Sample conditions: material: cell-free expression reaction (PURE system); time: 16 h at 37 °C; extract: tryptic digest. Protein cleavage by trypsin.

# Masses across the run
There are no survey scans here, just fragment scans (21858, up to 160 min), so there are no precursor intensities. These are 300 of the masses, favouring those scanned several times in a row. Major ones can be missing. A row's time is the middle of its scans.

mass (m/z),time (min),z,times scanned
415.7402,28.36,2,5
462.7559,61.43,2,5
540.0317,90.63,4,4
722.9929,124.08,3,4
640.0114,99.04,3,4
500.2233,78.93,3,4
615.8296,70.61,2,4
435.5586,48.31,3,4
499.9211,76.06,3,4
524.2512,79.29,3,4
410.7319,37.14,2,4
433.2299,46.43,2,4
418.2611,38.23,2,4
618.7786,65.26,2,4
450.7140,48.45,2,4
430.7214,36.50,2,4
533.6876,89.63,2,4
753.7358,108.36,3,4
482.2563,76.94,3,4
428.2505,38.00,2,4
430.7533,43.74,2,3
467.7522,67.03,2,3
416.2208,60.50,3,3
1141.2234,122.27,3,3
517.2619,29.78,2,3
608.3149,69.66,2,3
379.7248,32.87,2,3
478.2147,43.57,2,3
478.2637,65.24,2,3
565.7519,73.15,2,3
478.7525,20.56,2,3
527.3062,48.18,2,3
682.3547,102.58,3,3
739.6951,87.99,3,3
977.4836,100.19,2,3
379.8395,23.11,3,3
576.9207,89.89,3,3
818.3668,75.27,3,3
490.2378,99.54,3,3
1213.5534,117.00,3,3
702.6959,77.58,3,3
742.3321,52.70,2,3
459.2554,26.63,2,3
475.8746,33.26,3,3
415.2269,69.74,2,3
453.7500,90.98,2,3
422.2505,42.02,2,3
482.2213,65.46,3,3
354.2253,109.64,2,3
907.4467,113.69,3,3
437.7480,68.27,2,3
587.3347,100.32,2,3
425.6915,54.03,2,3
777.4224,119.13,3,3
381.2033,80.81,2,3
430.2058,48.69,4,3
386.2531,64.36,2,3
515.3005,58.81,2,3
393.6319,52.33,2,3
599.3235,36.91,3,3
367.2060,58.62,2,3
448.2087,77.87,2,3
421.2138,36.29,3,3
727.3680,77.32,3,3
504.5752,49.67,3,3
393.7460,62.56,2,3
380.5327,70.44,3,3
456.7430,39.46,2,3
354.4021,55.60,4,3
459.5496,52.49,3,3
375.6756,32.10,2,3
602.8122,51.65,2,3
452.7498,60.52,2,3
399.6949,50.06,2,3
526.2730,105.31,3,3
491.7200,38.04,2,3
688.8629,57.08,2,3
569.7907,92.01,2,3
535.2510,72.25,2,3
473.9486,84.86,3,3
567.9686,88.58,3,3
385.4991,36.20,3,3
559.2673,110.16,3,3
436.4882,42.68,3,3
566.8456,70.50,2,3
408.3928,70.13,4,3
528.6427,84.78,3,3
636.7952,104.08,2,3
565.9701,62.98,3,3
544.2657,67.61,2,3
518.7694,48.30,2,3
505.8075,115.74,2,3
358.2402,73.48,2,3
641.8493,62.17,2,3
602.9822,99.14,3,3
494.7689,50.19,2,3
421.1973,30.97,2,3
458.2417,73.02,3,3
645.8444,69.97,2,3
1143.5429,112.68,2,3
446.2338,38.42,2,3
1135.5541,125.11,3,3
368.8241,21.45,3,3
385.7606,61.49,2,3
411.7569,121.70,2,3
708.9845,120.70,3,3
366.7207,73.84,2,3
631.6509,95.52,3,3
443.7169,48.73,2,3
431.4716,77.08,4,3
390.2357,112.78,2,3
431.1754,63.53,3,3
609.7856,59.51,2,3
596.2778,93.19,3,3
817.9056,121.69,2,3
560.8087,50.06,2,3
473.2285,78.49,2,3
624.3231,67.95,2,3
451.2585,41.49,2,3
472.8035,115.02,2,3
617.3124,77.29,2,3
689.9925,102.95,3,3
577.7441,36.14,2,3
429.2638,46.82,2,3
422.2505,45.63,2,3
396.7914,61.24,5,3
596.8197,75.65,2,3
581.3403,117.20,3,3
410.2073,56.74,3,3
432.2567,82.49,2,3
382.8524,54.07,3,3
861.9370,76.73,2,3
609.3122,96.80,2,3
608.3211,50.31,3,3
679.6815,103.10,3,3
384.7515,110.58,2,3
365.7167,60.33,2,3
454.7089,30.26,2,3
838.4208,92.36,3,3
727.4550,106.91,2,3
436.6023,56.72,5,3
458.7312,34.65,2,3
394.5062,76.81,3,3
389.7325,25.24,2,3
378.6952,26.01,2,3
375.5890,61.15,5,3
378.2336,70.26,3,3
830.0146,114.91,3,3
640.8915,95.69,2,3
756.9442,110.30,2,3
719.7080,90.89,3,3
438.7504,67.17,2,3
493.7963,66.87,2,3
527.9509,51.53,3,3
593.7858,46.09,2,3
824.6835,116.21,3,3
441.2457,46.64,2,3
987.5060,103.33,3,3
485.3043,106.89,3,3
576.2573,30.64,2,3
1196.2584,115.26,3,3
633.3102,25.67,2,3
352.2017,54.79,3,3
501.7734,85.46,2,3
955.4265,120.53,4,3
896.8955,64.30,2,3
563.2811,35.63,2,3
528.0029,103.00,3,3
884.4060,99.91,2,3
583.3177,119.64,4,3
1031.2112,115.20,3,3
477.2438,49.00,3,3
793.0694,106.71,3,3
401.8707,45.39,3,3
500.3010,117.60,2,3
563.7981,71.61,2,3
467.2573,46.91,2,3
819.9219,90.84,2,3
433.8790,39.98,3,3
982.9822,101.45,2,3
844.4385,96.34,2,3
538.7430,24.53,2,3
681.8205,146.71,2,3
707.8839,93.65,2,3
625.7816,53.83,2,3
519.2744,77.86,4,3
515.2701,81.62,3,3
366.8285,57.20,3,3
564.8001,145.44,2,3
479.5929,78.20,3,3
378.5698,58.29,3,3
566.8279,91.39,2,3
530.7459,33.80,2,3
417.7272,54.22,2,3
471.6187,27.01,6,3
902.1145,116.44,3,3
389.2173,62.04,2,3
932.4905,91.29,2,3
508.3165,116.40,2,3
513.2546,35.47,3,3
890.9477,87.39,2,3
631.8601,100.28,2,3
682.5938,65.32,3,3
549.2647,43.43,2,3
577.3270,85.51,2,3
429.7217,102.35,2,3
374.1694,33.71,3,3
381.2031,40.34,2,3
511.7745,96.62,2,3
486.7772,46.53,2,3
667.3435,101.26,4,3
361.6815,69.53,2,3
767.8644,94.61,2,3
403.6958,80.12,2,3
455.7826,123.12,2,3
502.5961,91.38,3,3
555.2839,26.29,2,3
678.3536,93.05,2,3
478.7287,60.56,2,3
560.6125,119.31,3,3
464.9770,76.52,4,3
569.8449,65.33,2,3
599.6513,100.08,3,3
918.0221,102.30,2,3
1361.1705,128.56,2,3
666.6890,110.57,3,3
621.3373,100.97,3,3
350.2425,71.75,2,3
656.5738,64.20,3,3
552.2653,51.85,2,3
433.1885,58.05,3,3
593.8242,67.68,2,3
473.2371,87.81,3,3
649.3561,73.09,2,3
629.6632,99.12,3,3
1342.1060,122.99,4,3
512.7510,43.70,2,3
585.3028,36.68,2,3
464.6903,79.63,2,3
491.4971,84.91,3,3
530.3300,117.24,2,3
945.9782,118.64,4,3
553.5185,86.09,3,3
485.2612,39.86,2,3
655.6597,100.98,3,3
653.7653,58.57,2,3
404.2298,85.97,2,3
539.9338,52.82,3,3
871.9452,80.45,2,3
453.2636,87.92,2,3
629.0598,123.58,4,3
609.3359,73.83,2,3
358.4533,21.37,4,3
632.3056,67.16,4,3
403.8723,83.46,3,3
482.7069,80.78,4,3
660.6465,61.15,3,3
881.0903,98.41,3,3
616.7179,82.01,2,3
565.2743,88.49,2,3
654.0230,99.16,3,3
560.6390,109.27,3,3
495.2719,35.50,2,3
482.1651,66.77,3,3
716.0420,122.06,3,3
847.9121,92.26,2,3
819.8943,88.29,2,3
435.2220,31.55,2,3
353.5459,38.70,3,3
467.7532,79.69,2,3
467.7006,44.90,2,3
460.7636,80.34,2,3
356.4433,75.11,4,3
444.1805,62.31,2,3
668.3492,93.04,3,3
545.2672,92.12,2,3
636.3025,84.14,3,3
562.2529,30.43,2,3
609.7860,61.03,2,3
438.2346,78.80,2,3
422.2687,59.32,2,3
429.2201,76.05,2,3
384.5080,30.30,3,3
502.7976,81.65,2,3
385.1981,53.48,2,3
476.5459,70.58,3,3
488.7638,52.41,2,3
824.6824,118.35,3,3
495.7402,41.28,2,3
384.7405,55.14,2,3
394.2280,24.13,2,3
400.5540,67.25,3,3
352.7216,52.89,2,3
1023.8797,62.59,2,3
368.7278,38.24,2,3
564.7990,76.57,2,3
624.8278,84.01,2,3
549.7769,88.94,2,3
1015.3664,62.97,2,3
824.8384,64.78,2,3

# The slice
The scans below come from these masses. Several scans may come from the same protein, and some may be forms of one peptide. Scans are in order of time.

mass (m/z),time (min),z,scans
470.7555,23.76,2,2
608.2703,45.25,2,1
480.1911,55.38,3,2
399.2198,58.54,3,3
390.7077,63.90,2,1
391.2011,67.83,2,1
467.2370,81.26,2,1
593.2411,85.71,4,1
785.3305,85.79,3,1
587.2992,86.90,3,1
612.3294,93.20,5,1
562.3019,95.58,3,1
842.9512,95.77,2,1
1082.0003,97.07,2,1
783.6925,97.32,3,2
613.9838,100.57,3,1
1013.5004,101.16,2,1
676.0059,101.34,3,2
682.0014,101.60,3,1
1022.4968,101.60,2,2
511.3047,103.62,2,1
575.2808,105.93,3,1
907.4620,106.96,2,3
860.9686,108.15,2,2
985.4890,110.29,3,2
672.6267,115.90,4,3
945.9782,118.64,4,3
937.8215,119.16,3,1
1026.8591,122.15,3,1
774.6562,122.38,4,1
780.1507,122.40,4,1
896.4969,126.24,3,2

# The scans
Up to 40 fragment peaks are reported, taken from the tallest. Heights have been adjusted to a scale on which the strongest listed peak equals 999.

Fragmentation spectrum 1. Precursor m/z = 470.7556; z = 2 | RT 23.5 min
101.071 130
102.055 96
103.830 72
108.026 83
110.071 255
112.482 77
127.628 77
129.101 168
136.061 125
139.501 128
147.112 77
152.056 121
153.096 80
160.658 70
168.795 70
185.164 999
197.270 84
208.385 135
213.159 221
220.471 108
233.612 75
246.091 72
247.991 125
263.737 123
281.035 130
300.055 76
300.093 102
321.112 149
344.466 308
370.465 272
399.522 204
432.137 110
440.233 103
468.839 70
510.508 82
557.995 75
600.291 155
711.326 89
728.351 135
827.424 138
Best hit: IVQMHANK - near certain, 98%
Fragment annotation: 185.16: a_2; 110.07: immonium H; 213.16: b_2; 129.10: y_1-H2O; 600.29: y_5; 827.42: y_7; 728.35: y_6; 101.07: immonium Q; 711.33: y_6-NH3; 147.11: y_1

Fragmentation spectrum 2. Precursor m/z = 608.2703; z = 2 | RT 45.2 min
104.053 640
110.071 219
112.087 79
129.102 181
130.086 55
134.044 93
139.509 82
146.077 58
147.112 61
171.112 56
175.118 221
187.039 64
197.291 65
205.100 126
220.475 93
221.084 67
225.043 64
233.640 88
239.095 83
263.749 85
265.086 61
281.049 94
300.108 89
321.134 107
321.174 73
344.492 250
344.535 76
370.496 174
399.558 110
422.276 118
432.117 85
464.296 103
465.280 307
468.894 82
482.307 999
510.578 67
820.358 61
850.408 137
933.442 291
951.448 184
Best hit: IGEVHDGAATMD - likely, 70%
Fragment annotation: 104.05: immonium M; 933.44: b_10-H2O; 110.07: immonium H; 951.45: b_10; 850.41: b_9; 134.04: y_1; 265.09: y_2; 171.11: b_2

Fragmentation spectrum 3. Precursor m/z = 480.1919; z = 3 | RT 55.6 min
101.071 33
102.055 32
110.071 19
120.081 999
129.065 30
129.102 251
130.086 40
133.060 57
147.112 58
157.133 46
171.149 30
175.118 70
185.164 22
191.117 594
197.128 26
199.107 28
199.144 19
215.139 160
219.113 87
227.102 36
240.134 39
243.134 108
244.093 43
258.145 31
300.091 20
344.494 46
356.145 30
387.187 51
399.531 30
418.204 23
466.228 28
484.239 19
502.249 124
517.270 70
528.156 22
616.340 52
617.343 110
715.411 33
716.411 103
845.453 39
Best hit: unidentified

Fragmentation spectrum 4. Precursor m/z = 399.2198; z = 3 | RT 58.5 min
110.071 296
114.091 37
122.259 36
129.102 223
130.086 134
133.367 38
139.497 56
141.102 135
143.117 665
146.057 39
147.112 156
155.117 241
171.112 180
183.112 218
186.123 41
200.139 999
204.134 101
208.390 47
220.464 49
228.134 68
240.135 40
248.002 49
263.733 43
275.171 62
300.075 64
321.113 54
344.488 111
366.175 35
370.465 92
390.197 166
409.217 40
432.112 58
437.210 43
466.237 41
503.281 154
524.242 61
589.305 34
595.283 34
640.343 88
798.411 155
Best hit: NIGISAHIDAGK - near certain, 99%
Fragment annotation: 200.14: a_2; 143.12: int(IG-CO); 110.07: immonium H; 129.10: y_1-H2O; 171.11: int(IG); 390.20: y_4; 147.11: y_1; 798.41: y_8; 503.28: y_5; 130.09: y_1-NH3; 204.13: y_2; 640.34: y_6; 228.13: b_2; 275.17: y_3; 186.12: y_2-H2O; 409.22: int(ISAH); 366.18: int(HID)

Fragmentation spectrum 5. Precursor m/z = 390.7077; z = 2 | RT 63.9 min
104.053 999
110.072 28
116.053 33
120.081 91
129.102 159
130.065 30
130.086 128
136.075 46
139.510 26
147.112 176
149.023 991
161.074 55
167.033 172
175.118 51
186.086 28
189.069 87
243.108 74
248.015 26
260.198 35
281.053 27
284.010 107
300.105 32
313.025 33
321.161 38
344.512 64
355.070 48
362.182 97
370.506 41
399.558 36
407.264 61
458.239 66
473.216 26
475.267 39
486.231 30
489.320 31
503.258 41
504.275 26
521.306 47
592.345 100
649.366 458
Best hit: MGANFLK - near certain, 99%
Fragment annotation: 104.05: immonium M; 649.37: y_6; 147.11: y_1; 129.10: y_1-H2O; 130.09: y_1-NH3; 592.35: y_5; 120.08: immonium F; 189.07: b_2; 243.11: int(GAN); 407.26: y_3; 161.07: a_2; 521.31: y_4; 260.20: y_2; 186.09: int(AN); 504.28: y_4-NH3

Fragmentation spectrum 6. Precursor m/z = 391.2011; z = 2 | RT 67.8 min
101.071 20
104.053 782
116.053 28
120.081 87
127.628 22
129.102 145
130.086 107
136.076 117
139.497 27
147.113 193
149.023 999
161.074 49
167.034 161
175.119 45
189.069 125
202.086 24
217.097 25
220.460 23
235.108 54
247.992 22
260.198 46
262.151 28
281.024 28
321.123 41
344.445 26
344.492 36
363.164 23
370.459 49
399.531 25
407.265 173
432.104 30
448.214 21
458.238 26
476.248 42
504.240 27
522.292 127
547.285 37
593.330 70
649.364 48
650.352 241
Compared with scan 5, this peptide measures about 0.99 Da heavier. Recurring here: that scan's b_2, y_1, y_2 and y_3. Moved by the same mass: that scan's y_4 to 522.29, y_5 to 593.33, y_6 to 650.35.
Best hit: MGAN[+0.9840]FLK - near certain, 99%
Fragment annotation: 104.05: immonium M; 650.35: y_6; 147.11: y_1; 407.27: y_3; 129.10: y_1-H2O; 522.29: y_4; 189.07: b_2; 130.09: y_1-NH3; 120.08: immonium F; 593.33: y_5; 161.07: a_2; 260.20: y_2

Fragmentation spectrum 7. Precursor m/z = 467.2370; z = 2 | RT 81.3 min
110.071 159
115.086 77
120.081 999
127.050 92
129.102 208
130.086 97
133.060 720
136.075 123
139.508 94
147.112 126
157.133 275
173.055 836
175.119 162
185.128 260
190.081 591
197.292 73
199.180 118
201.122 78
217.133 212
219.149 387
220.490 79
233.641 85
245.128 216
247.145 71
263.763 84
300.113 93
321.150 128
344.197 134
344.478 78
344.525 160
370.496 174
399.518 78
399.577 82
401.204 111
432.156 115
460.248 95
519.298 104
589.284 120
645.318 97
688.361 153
Best hit: IATDPFVGN - near certain, 99%
Fragment annotation: 120.08: immonium F; 173.06: y_2-NH3; 133.06: y_1; 190.08: y_2; 219.15: int(FV-CO); 157.13: a_2; 185.13: b_2; 245.13: int(PF); 217.13: int(PF-CO); 344.20: int(PFV); 401.20: b_4; 645.32: b_6; 247.15: int(FV)

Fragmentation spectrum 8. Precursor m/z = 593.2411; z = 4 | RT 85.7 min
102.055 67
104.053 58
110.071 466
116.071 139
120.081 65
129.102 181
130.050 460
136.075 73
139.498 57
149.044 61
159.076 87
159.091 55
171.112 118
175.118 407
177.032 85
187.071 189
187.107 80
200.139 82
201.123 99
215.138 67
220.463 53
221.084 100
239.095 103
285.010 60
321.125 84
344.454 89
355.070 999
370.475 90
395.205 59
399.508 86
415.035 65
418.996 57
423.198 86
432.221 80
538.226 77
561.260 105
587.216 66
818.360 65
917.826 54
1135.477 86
Best hit: IGEVHDGAATMDWMEQEQER + a calcium ion in place of two protons (+37.947 Da) (site open) - toss-up, 40%
Fragment annotation: 110.07: immonium H; 175.12: y_1; 171.11: b_2; 561.26: y_4; 1135.48: y_8; 423.20: int(GEVH); 432.22: y_3; 102.06: immonium E; 818.36: y_6; 104.05: immonium M; 159.09: immonium W; 917.83: y_15(2+)

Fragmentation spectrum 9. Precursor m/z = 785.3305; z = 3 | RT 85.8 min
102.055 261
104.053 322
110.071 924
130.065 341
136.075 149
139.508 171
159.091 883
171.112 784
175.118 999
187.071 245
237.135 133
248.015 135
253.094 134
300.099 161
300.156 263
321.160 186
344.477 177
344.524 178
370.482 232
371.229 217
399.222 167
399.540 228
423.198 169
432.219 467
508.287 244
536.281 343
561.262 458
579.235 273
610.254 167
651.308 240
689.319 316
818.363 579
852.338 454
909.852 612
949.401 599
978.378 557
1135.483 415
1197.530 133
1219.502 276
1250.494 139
Best hit: IGEVHDGAATMDWMEQEQER, carrying a sodium ion in place of a proton (+21.982 Da) at an undetermined site - very likely, 90%
Fragment annotation: 175.12: y_1; 110.07: immonium H; 159.09: immonium W; 171.11: b_2; 909.85: y_15(2+); 949.40: y_7; 818.36: y_6; 978.38: y_16(2+); 432.22: y_3; 561.26: y_4; 852.34: y_14(2+); 1135.48: y_8; 536.28: b_5; 104.05: immonium M; 689.32: y_5; 1219.50: b_12; 300.16: b_3; 102.06: immonium E; 187.07: int(GE); 508.29: a_5; 651.31: b_6; 371.23: a_4; 423.20: int(GEVH); 610.25: b_12(2+); 399.22: b_4; 253.09: int(HD); 237.14: int(VH)

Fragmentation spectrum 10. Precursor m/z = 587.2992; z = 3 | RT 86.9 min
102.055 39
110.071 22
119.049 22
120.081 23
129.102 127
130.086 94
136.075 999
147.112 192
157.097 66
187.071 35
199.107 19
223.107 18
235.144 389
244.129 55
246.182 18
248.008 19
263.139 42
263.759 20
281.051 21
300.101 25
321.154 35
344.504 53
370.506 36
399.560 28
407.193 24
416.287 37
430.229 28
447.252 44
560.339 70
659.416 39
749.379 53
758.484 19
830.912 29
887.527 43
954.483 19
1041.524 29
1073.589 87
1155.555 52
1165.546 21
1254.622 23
Best hit: VYSGVVNSGDTVLNSVK plus a sodium ion in place of a proton (+21.982 Da), site not determined - very likely, 90%
Fragment annotation: 136.08: immonium Y; 235.14: a_2; 147.11: y_1; 129.10: y_1-H2O; 130.09: y_1-NH3; 560.34: y_5; 157.10: int(GV); 244.13: int(SGV); 749.38: y_15(2+); 1155.56: y_11; 447.25: y_4; 263.14: b_2; 659.42: y_6; 1041.52: y_10; 830.91: y_16(2+); 430.23: y_4-NH3; 407.19: b_4; 1254.62: y_12; 954.48: y_9; 246.18: y_2

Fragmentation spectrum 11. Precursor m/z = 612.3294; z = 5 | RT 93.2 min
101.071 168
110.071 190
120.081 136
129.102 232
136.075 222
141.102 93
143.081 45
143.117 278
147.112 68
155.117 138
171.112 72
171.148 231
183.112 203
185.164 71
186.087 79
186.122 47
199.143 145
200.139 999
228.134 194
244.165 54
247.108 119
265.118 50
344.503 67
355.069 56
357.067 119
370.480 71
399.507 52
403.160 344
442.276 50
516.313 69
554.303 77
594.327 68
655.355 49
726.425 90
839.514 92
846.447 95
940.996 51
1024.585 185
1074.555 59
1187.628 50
Best hit: NIGISAHIDAGKTTTTERILFYTGVNHK - toss-up, 60%
Fragment annotation: 200.14: a_2; 129.10: y_1-H2O; 136.08: immonium Y; 228.13: b_2; 110.07: immonium H; 120.08: immonium F; 554.30: y_5; 147.11: y_1; 941.00: y_16(2+); 655.36: y_6
Likely interfering peptide: VVGQLGQVLGPR [z=2] - 199.14: b_2; 442.28: y_4; 726.43: y_7; 839.51: y_8; 1024.59: y_10

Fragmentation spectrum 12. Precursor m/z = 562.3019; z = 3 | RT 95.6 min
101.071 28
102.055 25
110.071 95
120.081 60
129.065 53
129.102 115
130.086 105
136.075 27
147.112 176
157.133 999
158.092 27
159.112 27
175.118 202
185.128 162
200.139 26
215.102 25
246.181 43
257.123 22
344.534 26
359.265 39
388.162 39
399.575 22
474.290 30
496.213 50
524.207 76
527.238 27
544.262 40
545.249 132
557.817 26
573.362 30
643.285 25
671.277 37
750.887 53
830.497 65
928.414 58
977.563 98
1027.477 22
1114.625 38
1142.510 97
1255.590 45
Best hit: AIGAEEHFTGVVDLVK - near certain, 99%
Fragment annotation: 157.13: a_2; 147.11: y_1; 185.13: b_2; 129.10: y_1-H2O; 130.09: y_1-NH3; 977.56: y_9; 110.07: immonium H; 830.50: y_8; 120.08: immonium F; 129.07: int(GA); 750.89: y_14(2+); 246.18: y_2; 359.27: y_3; 1114.63: y_10; 573.36: y_5; 474.29: y_4; 101.07: int(GA-CO); 557.82: y_10(2+); 215.10: int(VD); 102.06: immonium E

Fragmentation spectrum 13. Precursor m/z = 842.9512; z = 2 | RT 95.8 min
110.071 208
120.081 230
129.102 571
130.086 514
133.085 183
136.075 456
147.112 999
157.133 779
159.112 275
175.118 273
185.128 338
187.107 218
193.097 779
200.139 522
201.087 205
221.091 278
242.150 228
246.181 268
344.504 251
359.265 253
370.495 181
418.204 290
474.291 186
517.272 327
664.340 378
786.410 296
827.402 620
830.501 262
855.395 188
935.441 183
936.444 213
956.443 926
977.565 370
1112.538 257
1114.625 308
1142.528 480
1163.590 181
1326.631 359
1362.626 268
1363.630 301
The same neutral mass as scan 12, in a different charge state and at about the same time. The peaks in common include that scan's b_2, y_1, y_2, y_3, y_4, y_8, y_9 and y_10.
Best hit: AIGAEEHFTGVVDLVK - near certain, 99%
Fragment annotation: 147.11: y_1; 956.44: b_9; 157.13: a_2; 827.40: a_8; 129.10: y_1-H2O; 130.09: y_1-NH3; 977.57: y_9; 1326.63: b_13; 185.13: b_2; 1114.63: y_10; 246.18: y_2; 830.50: y_8; 1112.54: b_11; 359.27: y_3; 120.08: immonium F; 242.15: b_3; 110.07: immonium H; 201.09: int(AE); 855.40: b_8; 474.29: y_4

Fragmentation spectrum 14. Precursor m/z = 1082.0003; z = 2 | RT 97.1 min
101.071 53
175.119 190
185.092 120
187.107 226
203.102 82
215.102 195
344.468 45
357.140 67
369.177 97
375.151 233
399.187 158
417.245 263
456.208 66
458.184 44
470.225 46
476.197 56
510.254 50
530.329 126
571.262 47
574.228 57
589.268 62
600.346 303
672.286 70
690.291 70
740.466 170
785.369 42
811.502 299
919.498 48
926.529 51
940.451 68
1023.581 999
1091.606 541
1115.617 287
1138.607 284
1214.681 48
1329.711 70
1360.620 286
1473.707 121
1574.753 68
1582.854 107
Best hit: DVTTGDTLC[+119.0041]DPDAPIILER - very likely, 90%
Fragment annotation: 1023.58: y_9; 811.50: y_7; 1360.62: y_11; 1138.61: y_10; 417.25: y_3; 375.15: int(TTGD); 187.11: a_2; 215.10: b_2; 175.12: y_1; 740.47: y_6; 399.19: b_4-H2O; 530.33: y_4; 1473.71: y_12; 185.09: int(TT-H2O); 203.10: int(TT); 690.29: b_7; 672.29: b_7-H2O; 1574.75: y_13; 456.21: b_5-H2O; 926.53: y_8; 785.37: b_8-H2O

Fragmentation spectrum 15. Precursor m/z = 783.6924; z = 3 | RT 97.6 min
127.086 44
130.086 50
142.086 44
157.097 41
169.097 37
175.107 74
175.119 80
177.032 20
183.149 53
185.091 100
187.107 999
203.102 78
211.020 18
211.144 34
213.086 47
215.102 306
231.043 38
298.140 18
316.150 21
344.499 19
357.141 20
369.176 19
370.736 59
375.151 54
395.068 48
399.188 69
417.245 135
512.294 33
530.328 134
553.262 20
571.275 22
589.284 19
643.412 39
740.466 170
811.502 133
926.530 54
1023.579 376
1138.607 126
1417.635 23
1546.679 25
Relative to scan 14, this peptide measures about 186.07 Da heavier. Shared peaks include scan 14's y_1, y_3, y_4, y_6, y_7, y_8, y_9 and y_10. Moved by the same mass: that scan's y_11 to 1546.68.
Best hit: DVTTGDTLC[+305.0682]DPDAPIILER - very likely, 90%
Fragment annotation: 187.11: a_2; 1023.58: y_9; 215.10: b_2; 740.47: y_6; 417.25: y_3; 530.33: y_4; 811.50: y_7; 1138.61: y_10; 185.09: int(DP-CO); 175.12: y_1; 203.10: int(TT); 175.11: int(TT-CO); 399.19: b_4-H2O; 370.74: y_6(2+); 375.15: int(TTGD); 926.53: y_8; 183.15: int(PI-CO); 213.09: int(DP); 643.41: y_5; 169.10: int(AP); 211.14: int(PI); 512.29: y_9(2+); 1546.68: y_11; 316.15: b_3; 298.14: b_3-H2O

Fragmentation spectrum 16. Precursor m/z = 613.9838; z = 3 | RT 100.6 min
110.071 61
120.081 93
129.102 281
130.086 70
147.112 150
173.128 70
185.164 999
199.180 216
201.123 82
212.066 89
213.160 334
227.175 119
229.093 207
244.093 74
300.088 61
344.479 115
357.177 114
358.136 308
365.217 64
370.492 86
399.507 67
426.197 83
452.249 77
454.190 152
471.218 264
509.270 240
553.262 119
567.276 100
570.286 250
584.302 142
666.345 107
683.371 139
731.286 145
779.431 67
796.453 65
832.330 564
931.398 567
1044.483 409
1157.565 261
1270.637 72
Best hit: VLNNEIILVTC[+119.0041]GSAFK - very likely, 90%
Fragment annotation: 185.16: a_2; 931.40: y_8; 832.33: y_7; 1044.48: y_9; 213.16: b_2; 358.14: int(NNE); 129.10: y_1-H2O; 471.22: int(LNNE); 1157.57: y_10; 570.29: b_5; 509.27: y_5; 199.18: int(II-CO); 229.09: int(NN); 147.11: y_1; 731.29: y_6; 683.37: b_6; 553.26: b_5-NH3; 227.18: int(II); 357.18: int(NEI); 666.35: b_6-NH3; 120.08: immonium F; 201.12: int(VT); 452.25: y_4; 244.09: int(NE); 130.09: y_1-NH3; 173.13: int(VT-CO); 779.43: b_7-NH3; 796.45: b_7; 365.22: y_3

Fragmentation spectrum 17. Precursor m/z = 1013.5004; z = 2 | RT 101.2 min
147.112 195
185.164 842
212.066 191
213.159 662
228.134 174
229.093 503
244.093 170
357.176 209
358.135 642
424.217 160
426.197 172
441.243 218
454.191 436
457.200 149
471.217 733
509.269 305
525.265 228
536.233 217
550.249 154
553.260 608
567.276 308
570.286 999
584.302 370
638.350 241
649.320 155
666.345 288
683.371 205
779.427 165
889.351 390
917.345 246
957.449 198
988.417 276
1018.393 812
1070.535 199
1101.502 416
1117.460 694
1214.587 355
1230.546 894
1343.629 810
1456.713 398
Compared with scan 16, the neutral mass is about 186.06 Da heavier. Shared peaks include that scan's b_2, b_5, b_6, y_1 and y_5. Shifted by that mass: that scan's y_6 to 917.35, y_7 to 1018.39, y_8 to 1117.46, y_9 to 1230.55, y_10 to 1343.63.
Best hit: VLNNEIILVTC[+305.0682]GSAFK - very likely, 90%
Fragment annotation: 570.29: b_5; 1230.55: y_9; 185.16: a_2; 1018.39: y_7; 1343.63: y_10; 471.22: int(LNNE); 1117.46: y_8; 213.16: b_2; 358.14: int(NNE); 553.26: b_5-NH3; 229.09: int(NN); 1456.71: y_11; 509.27: y_5; 666.35: b_6-NH3; 917.35: y_6; 441.24: b_4; 357.18: int(NEI); 683.37: b_6; 147.11: y_1; 228.13: int(LN); 244.09: int(NE); 779.43: b_7-NH3; 424.22: b_4-NH3

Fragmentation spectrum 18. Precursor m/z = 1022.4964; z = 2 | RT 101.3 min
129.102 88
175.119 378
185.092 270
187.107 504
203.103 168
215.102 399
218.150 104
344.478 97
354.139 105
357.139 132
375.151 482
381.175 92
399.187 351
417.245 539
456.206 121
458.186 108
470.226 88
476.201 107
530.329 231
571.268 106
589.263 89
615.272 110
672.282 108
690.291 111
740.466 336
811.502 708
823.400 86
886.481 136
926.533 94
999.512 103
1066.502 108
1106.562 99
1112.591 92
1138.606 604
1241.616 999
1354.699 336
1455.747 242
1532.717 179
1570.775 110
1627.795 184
Against scan 14, this peptide measures about 119.01 Da lighter. Shared peaks include scan 14's b_7, y_1, y_3, y_4, y_6, y_7, y_8 and y_10. Moved by the same mass: scan 14's y_11 to 1241.62, y_12 to 1354.70, y_13 to 1455.75.
Best hit: DVTTGDTLCDPDAPIILER - near certain, 99%
Fragment annotation: 1241.62: y_11; 811.50: y_7; 1138.61: y_10; 417.25: y_3; 187.11: a_2; 375.15: int(TTGD); 215.10: b_2; 175.12: y_1; 399.19: b_4-H2O; 740.47: y_6; 1354.70: y_12; 185.09: int(TT-H2O); 1455.75: y_13; 530.33: y_4; 1627.80: y_15; 203.10: int(TT); 456.21: b_5-H2O; 690.29: b_7; 1570.78: y_14; 672.28: b_7-H2O; 926.53: y_8; 381.18: int(PDAP)

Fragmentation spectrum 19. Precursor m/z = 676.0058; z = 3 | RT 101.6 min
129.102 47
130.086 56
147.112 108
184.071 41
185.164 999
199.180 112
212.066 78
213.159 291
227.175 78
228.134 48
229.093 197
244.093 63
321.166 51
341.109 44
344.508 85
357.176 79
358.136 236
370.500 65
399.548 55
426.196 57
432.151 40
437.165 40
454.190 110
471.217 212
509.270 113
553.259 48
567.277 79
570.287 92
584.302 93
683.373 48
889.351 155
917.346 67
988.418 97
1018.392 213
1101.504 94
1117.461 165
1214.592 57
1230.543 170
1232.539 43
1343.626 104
The same neutral mass as scan 17, at another charge and at about the same time. Shared peaks include that scan's b_6, y_1, y_5, y_6, y_7, y_8, y_9 and y_10.
Best hit: VLNNEIILVTC[+305.0682]GSAFK - very likely, 90%
Fragment annotation: 185.16: a_2; 213.16: b_2; 358.14: int(NNE); 1018.39: y_7; 471.22: int(LNNE); 229.09: int(NN); 1230.54: y_9; 1117.46: y_8; 509.27: y_5; 199.18: int(II-CO); 147.11: y_1; 1343.63: y_10; 570.29: b_5; 357.18: int(NEI); 227.18: int(II); 917.35: y_6; 244.09: int(NE); 130.09: y_1-NH3; 553.26: b_5-NH3; 228.13: int(LN); 683.37: b_6; 129.10: y_1-H2O

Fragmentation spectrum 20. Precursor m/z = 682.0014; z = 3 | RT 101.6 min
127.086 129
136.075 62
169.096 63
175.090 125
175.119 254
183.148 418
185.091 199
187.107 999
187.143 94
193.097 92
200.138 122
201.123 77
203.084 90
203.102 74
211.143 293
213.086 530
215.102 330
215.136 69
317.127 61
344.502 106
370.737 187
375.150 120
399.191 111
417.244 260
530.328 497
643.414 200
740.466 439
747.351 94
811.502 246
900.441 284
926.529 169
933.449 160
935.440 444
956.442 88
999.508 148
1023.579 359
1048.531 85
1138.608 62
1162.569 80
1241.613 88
Same neutral mass as scan 18, at another charge and at about the same time. The peaks in common include that scan's y_1, y_3, y_4, y_6, y_7, y_8, y_10 and y_11.
Best hit: DVTTGDTLCDPDAPIILER - near certain, 99%
Fragment annotation: 187.11: a_2; 213.09: int(DP); 530.33: y_4; 740.47: y_6; 183.15: int(PI-CO); 1023.58: y_9; 215.10: b_2; 211.14: int(PI); 417.24: y_3; 175.12: y_1; 811.50: y_7; 643.41: y_5; 185.09: int(DP-CO); 370.74: y_6(2+); 926.53: y_8; 375.15: int(TTGD); 399.19: b_4-H2O; 1241.61: y_11; 201.12: int(VT); 203.10: int(TT); 169.10: int(AP); 1138.61: y_10
Likely interfering peptide: DRVEDATLVLSVGDEVEAK [z=3] - 747.35: y_7; 900.44: b_8; 933.45: y_9; 999.51: b_9

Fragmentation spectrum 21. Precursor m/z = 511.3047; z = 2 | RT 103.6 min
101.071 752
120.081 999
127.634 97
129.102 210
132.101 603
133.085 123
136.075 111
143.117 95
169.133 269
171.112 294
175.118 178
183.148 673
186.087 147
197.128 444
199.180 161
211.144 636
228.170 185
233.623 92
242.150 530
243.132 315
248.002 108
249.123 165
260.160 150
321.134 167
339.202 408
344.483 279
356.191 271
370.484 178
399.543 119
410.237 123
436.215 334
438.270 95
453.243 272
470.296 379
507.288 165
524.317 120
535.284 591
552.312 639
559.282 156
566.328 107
Best hit: LGANPVPLQL - near certain, 99%
Fragment annotation: 101.07: immonium Q; 552.31: b_6; 132.10: y_1; 535.28: b_6-NH3; 242.15: b_3; 339.20: int(PLQ); 470.30: y_4; 436.22: b_5-NH3; 243.13: y_2-NH3; 171.11: b_2; 453.24: b_5; 356.19: b_4; 260.16: y_2; 524.32: a_6; 143.12: a_2; 438.27: int(VPLQ)

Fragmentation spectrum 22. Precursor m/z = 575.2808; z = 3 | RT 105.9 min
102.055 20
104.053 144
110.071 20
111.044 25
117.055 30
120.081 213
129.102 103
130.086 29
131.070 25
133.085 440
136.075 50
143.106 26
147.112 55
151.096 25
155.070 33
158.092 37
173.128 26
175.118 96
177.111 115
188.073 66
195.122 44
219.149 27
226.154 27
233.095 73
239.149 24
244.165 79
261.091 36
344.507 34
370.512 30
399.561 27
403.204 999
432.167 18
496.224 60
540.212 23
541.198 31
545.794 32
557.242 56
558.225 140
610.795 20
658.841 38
Best hit: MEFPEPVISIAVEPK with a calcium ion in place of two protons (+37.947 Da) (unlocalised) - long shot, 35%
Fragment annotation: 120.08: immonium F; 104.05: immonium M; 129.10: y_1-H2O; 244.17: y_2; 233.10: a_2; 147.11: y_1; 658.84: y_12(2+); 261.09: b_2; 130.09: y_1-NH3; 226.15: y_2-H2O; 102.06: immonium E

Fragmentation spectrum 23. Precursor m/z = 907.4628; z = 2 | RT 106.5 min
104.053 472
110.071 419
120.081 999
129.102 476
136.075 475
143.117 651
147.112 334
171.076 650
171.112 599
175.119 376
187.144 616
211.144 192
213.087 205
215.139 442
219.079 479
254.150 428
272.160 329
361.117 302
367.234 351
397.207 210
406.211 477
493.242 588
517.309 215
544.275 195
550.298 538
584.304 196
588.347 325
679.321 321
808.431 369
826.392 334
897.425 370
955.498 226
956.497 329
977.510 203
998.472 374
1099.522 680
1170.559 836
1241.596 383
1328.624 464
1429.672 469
Best hit: GITITSAATTAFWSGMAK - near certain, 99%
Fragment annotation: 120.08: immonium F; 1170.56: y_11; 1099.52: y_10; 143.12: a_2; 187.14: int(IT-CO); 171.11: b_2; 493.24: y_5; 406.21: y_4; 129.10: y_1-H2O; 104.05: immonium M; 1429.67: y_14; 1328.62: y_13; 215.14: int(IT); 254.15: b_3-H2O; 1241.60: y_12; 998.47: y_9; 897.43: y_8; 367.23: b_4-H2O; 826.39: y_7; 147.11: y_1; 272.16: b_3; 679.32: y_6

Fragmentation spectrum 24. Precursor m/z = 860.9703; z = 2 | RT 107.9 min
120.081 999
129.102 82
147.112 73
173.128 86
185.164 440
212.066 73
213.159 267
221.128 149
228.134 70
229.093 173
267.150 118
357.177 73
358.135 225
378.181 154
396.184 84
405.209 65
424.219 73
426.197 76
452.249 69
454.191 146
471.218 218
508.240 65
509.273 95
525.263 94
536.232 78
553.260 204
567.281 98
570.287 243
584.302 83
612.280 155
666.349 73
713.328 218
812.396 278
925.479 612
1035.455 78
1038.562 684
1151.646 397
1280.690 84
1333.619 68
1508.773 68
Compared with scan 16, this peptide measures about 119.00 Da lighter. The peaks in common include scan 16's b_2, b_5, y_1, y_4 and y_5. Shifted by that mass: scan 16's y_6 to 612.28, y_7 to 713.33, y_8 to 812.40, y_9 to 925.48, y_10 to 1038.56.
Best hit: VLNNEIILVTCGSAFK - near certain, 99%
Fragment annotation: 120.08: immonium F; 1038.56: y_10; 925.48: y_9; 185.16: a_2; 1151.65: y_11; 812.40: y_8; 213.16: b_2; 570.29: b_5; 358.14: int(NNE); 713.33: y_7; 471.22: int(LNNE); 553.26: b_5-NH3; 229.09: int(NN); 612.28: y_6; 509.27: y_5; 1280.69: y_12; 129.10: y_1-H2O; 147.11: y_1; 357.18: int(NEI); 666.35: b_6-NH3; 424.22: b_4-NH3; 228.13: int(LN); 452.25: y_4; 1508.77: y_14

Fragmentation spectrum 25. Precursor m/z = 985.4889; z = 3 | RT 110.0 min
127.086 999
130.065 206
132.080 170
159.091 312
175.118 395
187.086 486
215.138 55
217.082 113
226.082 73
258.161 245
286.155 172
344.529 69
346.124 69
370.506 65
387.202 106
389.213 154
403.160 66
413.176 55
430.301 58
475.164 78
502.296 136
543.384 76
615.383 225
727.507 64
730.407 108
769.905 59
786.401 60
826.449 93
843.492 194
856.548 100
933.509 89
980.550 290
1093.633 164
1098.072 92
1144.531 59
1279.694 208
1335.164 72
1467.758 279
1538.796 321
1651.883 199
Best hit: VWTDEESNQTIIAGMGELHLDIIVDR - near certain, 99%
Fragment annotation: 175.12: y_1; 1538.80: y_14; 159.09: immonium W; 980.55: y_8; 1467.76: y_13; 258.16: a_2; 615.38: y_5; 1279.69: y_11; 1651.88: y_15; 843.49: y_7; 286.16: b_2; 1093.63: y_9; 389.21: y_3; 502.30: y_4; 217.08: int(TD); 730.41: y_6; 387.20: b_3; 826.45: y_15(2+); 1098.07: y_20(2+); 933.51: y_17(2+); 475.16: int(TDEE); 1335.16: y_24(2+); 346.12: int(TDE); 403.16: int(WTD); 769.91: y_14(2+); 215.14: int(TI)

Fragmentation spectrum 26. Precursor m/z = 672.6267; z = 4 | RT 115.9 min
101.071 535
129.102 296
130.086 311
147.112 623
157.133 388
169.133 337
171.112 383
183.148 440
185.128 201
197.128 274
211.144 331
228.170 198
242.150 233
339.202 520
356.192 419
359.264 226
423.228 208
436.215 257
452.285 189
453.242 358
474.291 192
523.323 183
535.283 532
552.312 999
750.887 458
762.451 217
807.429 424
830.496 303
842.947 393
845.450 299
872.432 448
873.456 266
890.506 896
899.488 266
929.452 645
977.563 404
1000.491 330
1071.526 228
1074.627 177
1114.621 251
Compared with scan 13, the neutral mass is about 1002.59 Da heavier. The peaks in common include that scan's y_1, y_3, y_4, y_8, y_9 and y_10.
Best hit: LGANPVPLQLAIGAEEHFTGVVDLVK - near certain, 99%
Fragment annotation: 552.31: b_6; 890.51: b_9; 147.11: y_1; 101.07: immonium Q; 535.28: b_6-NH3; 339.20: int(PLQ); 750.89: y_14(2+); 183.15: int(PL-CO); 807.43: y_15(2+); 356.19: b_4; 977.56: y_9; 842.95: y_16(2+); 157.13: int(LA-CO); 171.11: b_2; 453.24: b_5; 169.13: int(PV-CO); 211.14: int(PL); 130.09: y_1-NH3; 830.50: y_8; 129.10: y_1-H2O; 197.13: int(PV); 899.49: y_17(2+); 436.22: b_5-NH3; 1114.62: y_10; 242.15: b_3; 359.26: y_3; 762.45: b_8; 185.13: int(LA); 228.17: y_2-H2O; 474.29: y_4; 452.29: int(PLQL); 523.32: int(PLQLA); 1074.63: b_11

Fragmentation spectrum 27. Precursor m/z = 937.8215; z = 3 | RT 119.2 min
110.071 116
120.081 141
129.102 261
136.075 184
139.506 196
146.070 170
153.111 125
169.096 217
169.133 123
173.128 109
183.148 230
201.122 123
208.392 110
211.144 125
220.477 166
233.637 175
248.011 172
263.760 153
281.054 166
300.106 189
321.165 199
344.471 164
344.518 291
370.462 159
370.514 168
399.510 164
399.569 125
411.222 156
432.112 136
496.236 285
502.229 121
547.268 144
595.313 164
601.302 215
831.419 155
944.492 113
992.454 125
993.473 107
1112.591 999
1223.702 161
Best hit: AMLDAVIDYLPSPVDVPAINGILDDGK - toss-up, 60%
Fragment annotation: 1112.59: y_11; 496.24: int(PSPVD); 129.10: y_1-H2O; 601.30: b_6; 136.08: immonium Y; 411.22: int(PVDV); 831.42: y_8; 547.27: y_5; 992.45: b_9; 502.23: b_5; 944.49: y_9

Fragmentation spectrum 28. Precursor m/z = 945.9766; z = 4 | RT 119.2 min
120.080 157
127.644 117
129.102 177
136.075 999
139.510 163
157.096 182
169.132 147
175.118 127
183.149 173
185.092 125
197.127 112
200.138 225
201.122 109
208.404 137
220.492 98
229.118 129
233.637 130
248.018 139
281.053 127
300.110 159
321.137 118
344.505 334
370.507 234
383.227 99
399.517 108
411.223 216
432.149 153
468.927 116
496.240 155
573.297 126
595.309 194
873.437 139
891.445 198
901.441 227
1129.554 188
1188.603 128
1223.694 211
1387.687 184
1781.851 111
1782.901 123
Best hit: GVQAM[+15.9949]LDAVIDYLPSPVDVPAINGILDDGKDTPAER - toss-up, 60%
Fragment annotation: 136.08: immonium Y; 901.44: b_9; 411.22: int(PVDV); 891.45: y_17(2+); 595.31: int(PSPVDV); 1129.55: b_11; 1387.69: b_13-H2O; 157.10: b_2; 129.10: a_2; 496.24: int(PSPVD); 873.44: y_8; 1188.60: y_23(2+); 175.12: y_1; 573.30: y_5

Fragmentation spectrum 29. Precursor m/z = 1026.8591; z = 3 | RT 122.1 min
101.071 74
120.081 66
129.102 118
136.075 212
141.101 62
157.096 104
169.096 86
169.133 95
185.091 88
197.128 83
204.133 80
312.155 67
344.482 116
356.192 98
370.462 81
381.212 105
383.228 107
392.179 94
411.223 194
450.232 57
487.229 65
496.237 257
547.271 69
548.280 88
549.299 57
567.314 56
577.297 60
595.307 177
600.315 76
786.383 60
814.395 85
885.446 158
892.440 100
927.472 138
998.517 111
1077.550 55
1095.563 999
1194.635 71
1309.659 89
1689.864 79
Best hit: GVQAMLDAVIDYLPSPVDVPAIN[-17.0265]GILDDGK - likely, 70%
Fragment annotation: 1095.56: y_11; 496.24: int(PSPVD); 136.08: immonium Y; 411.22: int(PVDV); 595.31: int(PSPVDV); 885.45: b_9; 927.47: y_9; 129.10: a_2; 998.52: b_10; 381.21: int(PSPV); 157.10: b_2; 356.19: b_4; 169.13: int(PV-CO); 392.18: int(IDY); 1309.66: y_13; 548.28: y_11(2+); 185.09: int(PS); 169.10: int(PA); 814.40: y_8; 197.13: int(PV); 204.13: y_2; 1689.86: y_17; 600.32: b_6; 101.07: immonium Q; 1194.64: y_12; 547.27: y_5; 312.16: int(PVD); 487.23: b_5; 141.10: int(PA-CO); 786.38: b_8; 549.30: int(PAIN[-17.0265]GI); 1077.55: y_11-H2O

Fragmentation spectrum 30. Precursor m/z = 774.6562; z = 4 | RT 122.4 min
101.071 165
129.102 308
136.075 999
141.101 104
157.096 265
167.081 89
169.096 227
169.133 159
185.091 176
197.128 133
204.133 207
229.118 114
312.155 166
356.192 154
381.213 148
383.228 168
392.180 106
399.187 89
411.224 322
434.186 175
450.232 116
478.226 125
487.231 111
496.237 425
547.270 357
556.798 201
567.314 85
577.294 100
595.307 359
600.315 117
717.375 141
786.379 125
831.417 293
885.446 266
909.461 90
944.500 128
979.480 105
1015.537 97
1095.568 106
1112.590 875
Best hit: GVQAMLDAVIDYLPSPVDVPAINGILDDGK - very likely, 90%
Fragment annotation: 136.08: immonium Y; 1112.59: y_11; 496.24: int(PSPVD); 595.31: int(PSPVDV); 547.27: y_5; 411.22: int(PVDV); 129.10: a_2; 831.42: y_8; 885.45: b_9; 157.10: b_2; 169.10: int(PA); 204.13: y_2; 556.80: y_11(2+); 185.09: int(PS); 434.19: y_4; 312.16: int(PVD); 101.07: immonium Q; 169.13: int(PV-CO); 356.19: b_4; 381.21: int(PSPV); 717.38: y_7; 197.13: int(PV); 944.50: y_9; 786.38: b_8; 600.32: b_6; 229.12: int(LD); 487.23: b_5; 392.18: int(IDY); 141.10: int(PA-CO); 1015.54: y_10; 167.08: int(PS-H2O); 399.19: int(SPVD)

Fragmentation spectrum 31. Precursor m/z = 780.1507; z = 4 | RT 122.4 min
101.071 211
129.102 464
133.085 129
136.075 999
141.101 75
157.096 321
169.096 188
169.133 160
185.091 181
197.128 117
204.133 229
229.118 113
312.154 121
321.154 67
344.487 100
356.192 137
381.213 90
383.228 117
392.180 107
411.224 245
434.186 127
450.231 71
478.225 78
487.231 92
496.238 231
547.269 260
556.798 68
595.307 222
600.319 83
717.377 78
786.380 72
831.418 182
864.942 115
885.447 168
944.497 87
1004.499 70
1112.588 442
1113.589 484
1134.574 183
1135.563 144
Best hit: GVQAMLDAVIDYLPSPVDVPAINGILDDGK with a sodium ion in place of a proton (+21.982 Da) (unlocalised) - toss-up, 40%
Fragment annotation: 136.08: immonium Y; 1113.59: y_11+i; 129.10: a_2; 1112.59: y_11; 157.10: b_2; 547.27: y_5; 204.13: y_2; 101.07: immonium Q; 169.10: int(PA); 831.42: y_8; 185.09: int(PS); 885.45: b_9; 169.13: int(PV-CO); 356.19: b_4; 434.19: y_4; 197.13: int(PV); 864.94: y_17(2+); 229.12: int(LD); 392.18: int(IDY); 487.23: b_5; 381.21: int(PSPV); 944.50: y_9; 600.32: b_6; 717.38: y_7; 141.10: int(PA-CO); 786.38: b_8; 556.80: y_11(2+)

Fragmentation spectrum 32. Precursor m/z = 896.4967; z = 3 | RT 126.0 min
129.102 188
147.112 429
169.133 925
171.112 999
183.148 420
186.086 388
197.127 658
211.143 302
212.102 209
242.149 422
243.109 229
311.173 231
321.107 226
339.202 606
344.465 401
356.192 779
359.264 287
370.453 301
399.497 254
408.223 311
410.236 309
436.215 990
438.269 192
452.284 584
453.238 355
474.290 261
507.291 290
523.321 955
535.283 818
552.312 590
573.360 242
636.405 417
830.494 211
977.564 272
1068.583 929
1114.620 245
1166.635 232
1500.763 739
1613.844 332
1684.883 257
Same neutral mass as scan 26, at another charge, but 10 min later. Recurring here: that scan's b_4, b_6, y_1, y_3, y_4, y_8, y_9 and y_10.
Best hit: LGANPVPLQLAIGAEEHFTGVVDLVK - near certain, 99%
Fragment annotation: 171.11: b_2; 436.22: b_5-NH3; 523.32: int(PLQLA); 1068.58: y_20(2+); 169.13: int(PV-CO); 535.28: b_6-NH3; 356.19: b_4; 1500.76: y_14; 197.13: int(PV); 339.20: int(PLQ); 552.31: b_6; 452.28: int(PLQL); 147.11: y_1; 242.15: b_3; 183.15: int(PL-CO); 636.41: int(PLQLAI); 186.09: int(AN); 1613.84: y_15; 408.22: int(NPVP); 211.14: int(PL); 359.26: y_3; 977.56: y_9; 474.29: y_4; 1684.88: y_16; 1114.62: y_10; 573.36: y_5; 1166.64: y_22(2+); 243.11: int(GAN); 830.49: y_8; 212.10: int(NP); 438.27: int(VPLQ); 129.10: y_1-H2O

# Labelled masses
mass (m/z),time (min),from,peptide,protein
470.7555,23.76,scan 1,IVQMHANK,fusA
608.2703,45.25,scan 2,IGEVHDGAATMD (uncertain),"fusA, if the peptide is right"
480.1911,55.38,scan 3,unlabelled,-
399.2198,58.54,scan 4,NIGISAHIDAGK,fusA
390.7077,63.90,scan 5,MGANFLK,fusA
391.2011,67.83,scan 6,MGAN[+0.9840]FLK,fusA
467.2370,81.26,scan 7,IATDPFVGN,fusA
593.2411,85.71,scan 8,IGEVHDGAATMDWMEQEQER with a calcium ion in place of two protons (+37.947 Da) (unlocalised) (only a guess),"fusA, if the peptide is right"
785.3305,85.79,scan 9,"IGEVHDGAATMDWMEQEQER, carrying a sodium ion in place of a proton (+21.982 Da) at an undetermined site",fusA
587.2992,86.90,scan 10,"VYSGVVNSGDTVLNSVK plus a sodium ion in place of a proton (+21.982 Da), site not determined",fusA
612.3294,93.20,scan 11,NIGISAHIDAGKTTTTERILFYTGVNHK (uncertain),"fusA, if the peptide is right"
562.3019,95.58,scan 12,AIGAEEHFTGVVDLVK,fusA
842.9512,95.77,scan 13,AIGAEEHFTGVVDLVK,fusA
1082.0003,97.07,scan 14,DVTTGDTLC[+119.0041]DPDAPIILER,fusA
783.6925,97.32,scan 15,DVTTGDTLC[+305.0682]DPDAPIILER,fusA
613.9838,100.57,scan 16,VLNNEIILVTC[+119.0041]GSAFK,fusA
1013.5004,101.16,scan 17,VLNNEIILVTC[+305.0682]GSAFK,fusA
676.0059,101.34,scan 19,VLNNEIILVTC[+305.0682]GSAFK,fusA
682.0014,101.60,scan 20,DVTTGDTLCDPDAPIILER,fusA
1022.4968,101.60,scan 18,DVTTGDTLCDPDAPIILER,fusA
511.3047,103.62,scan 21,LGANPVPLQL,fusA
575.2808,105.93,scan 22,MEFPEPVISIAVEPK with a calcium ion in place of two protons (+37.947 Da); the site is not settled (only a guess),"fusA, if the peptide is right"
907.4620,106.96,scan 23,GITITSAATTAFWSGMAK,fusA
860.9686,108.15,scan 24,VLNNEIILVTCGSAFK,fusA
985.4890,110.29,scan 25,VWTDEESNQTIIAGMGELHLDIIVDR,fusA
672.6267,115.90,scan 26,LGANPVPLQLAIGAEEHFTGVVDLVK,fusA
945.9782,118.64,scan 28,GVQAM[+15.9949]LDAVIDYLPSPVDVPAINGILDDGKDTPAER (uncertain),"fusA, if the peptide is right"
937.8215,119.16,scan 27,AMLDAVIDYLPSPVDVPAINGILDDGK (uncertain),"fusA, if the peptide is right"
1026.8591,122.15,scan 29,GVQAMLDAVIDYLPSPVDVPAIN[-17.0265]GILDDGK (uncertain),"fusA, if the peptide is right"
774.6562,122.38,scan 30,GVQAMLDAVIDYLPSPVDVPAINGILDDGK,fusA
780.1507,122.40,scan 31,GVQAMLDAVIDYLPSPVDVPAINGILDDGK with a sodium ion in place of a proton (+21.982 Da); the site is not settled (only a guess),"fusA, if the peptide is right"
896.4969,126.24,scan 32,LGANPVPLQLAIGAEEHFTGVVDLVK,fusA

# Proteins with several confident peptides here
- Scans 1, 4, 5, 6, 7, 9, 10, 12, 13, 14, 15, 16, 17, 18, 19, 20, 21, 23, 24, 25, 26, 30 and 32: 14 peptides of Elongation factor G (fusA, P0A6N0, Escherichia coli). These scans cover residues 12-23, 40-77, 147-153, 162-187, 256-271, 274-303, 324-332, 338-354, 363-370, 390-408 and 447-472 of its 704 residues. Scans 2, 8, 11, 22, 27, 28, 29 and 31 may belong here too.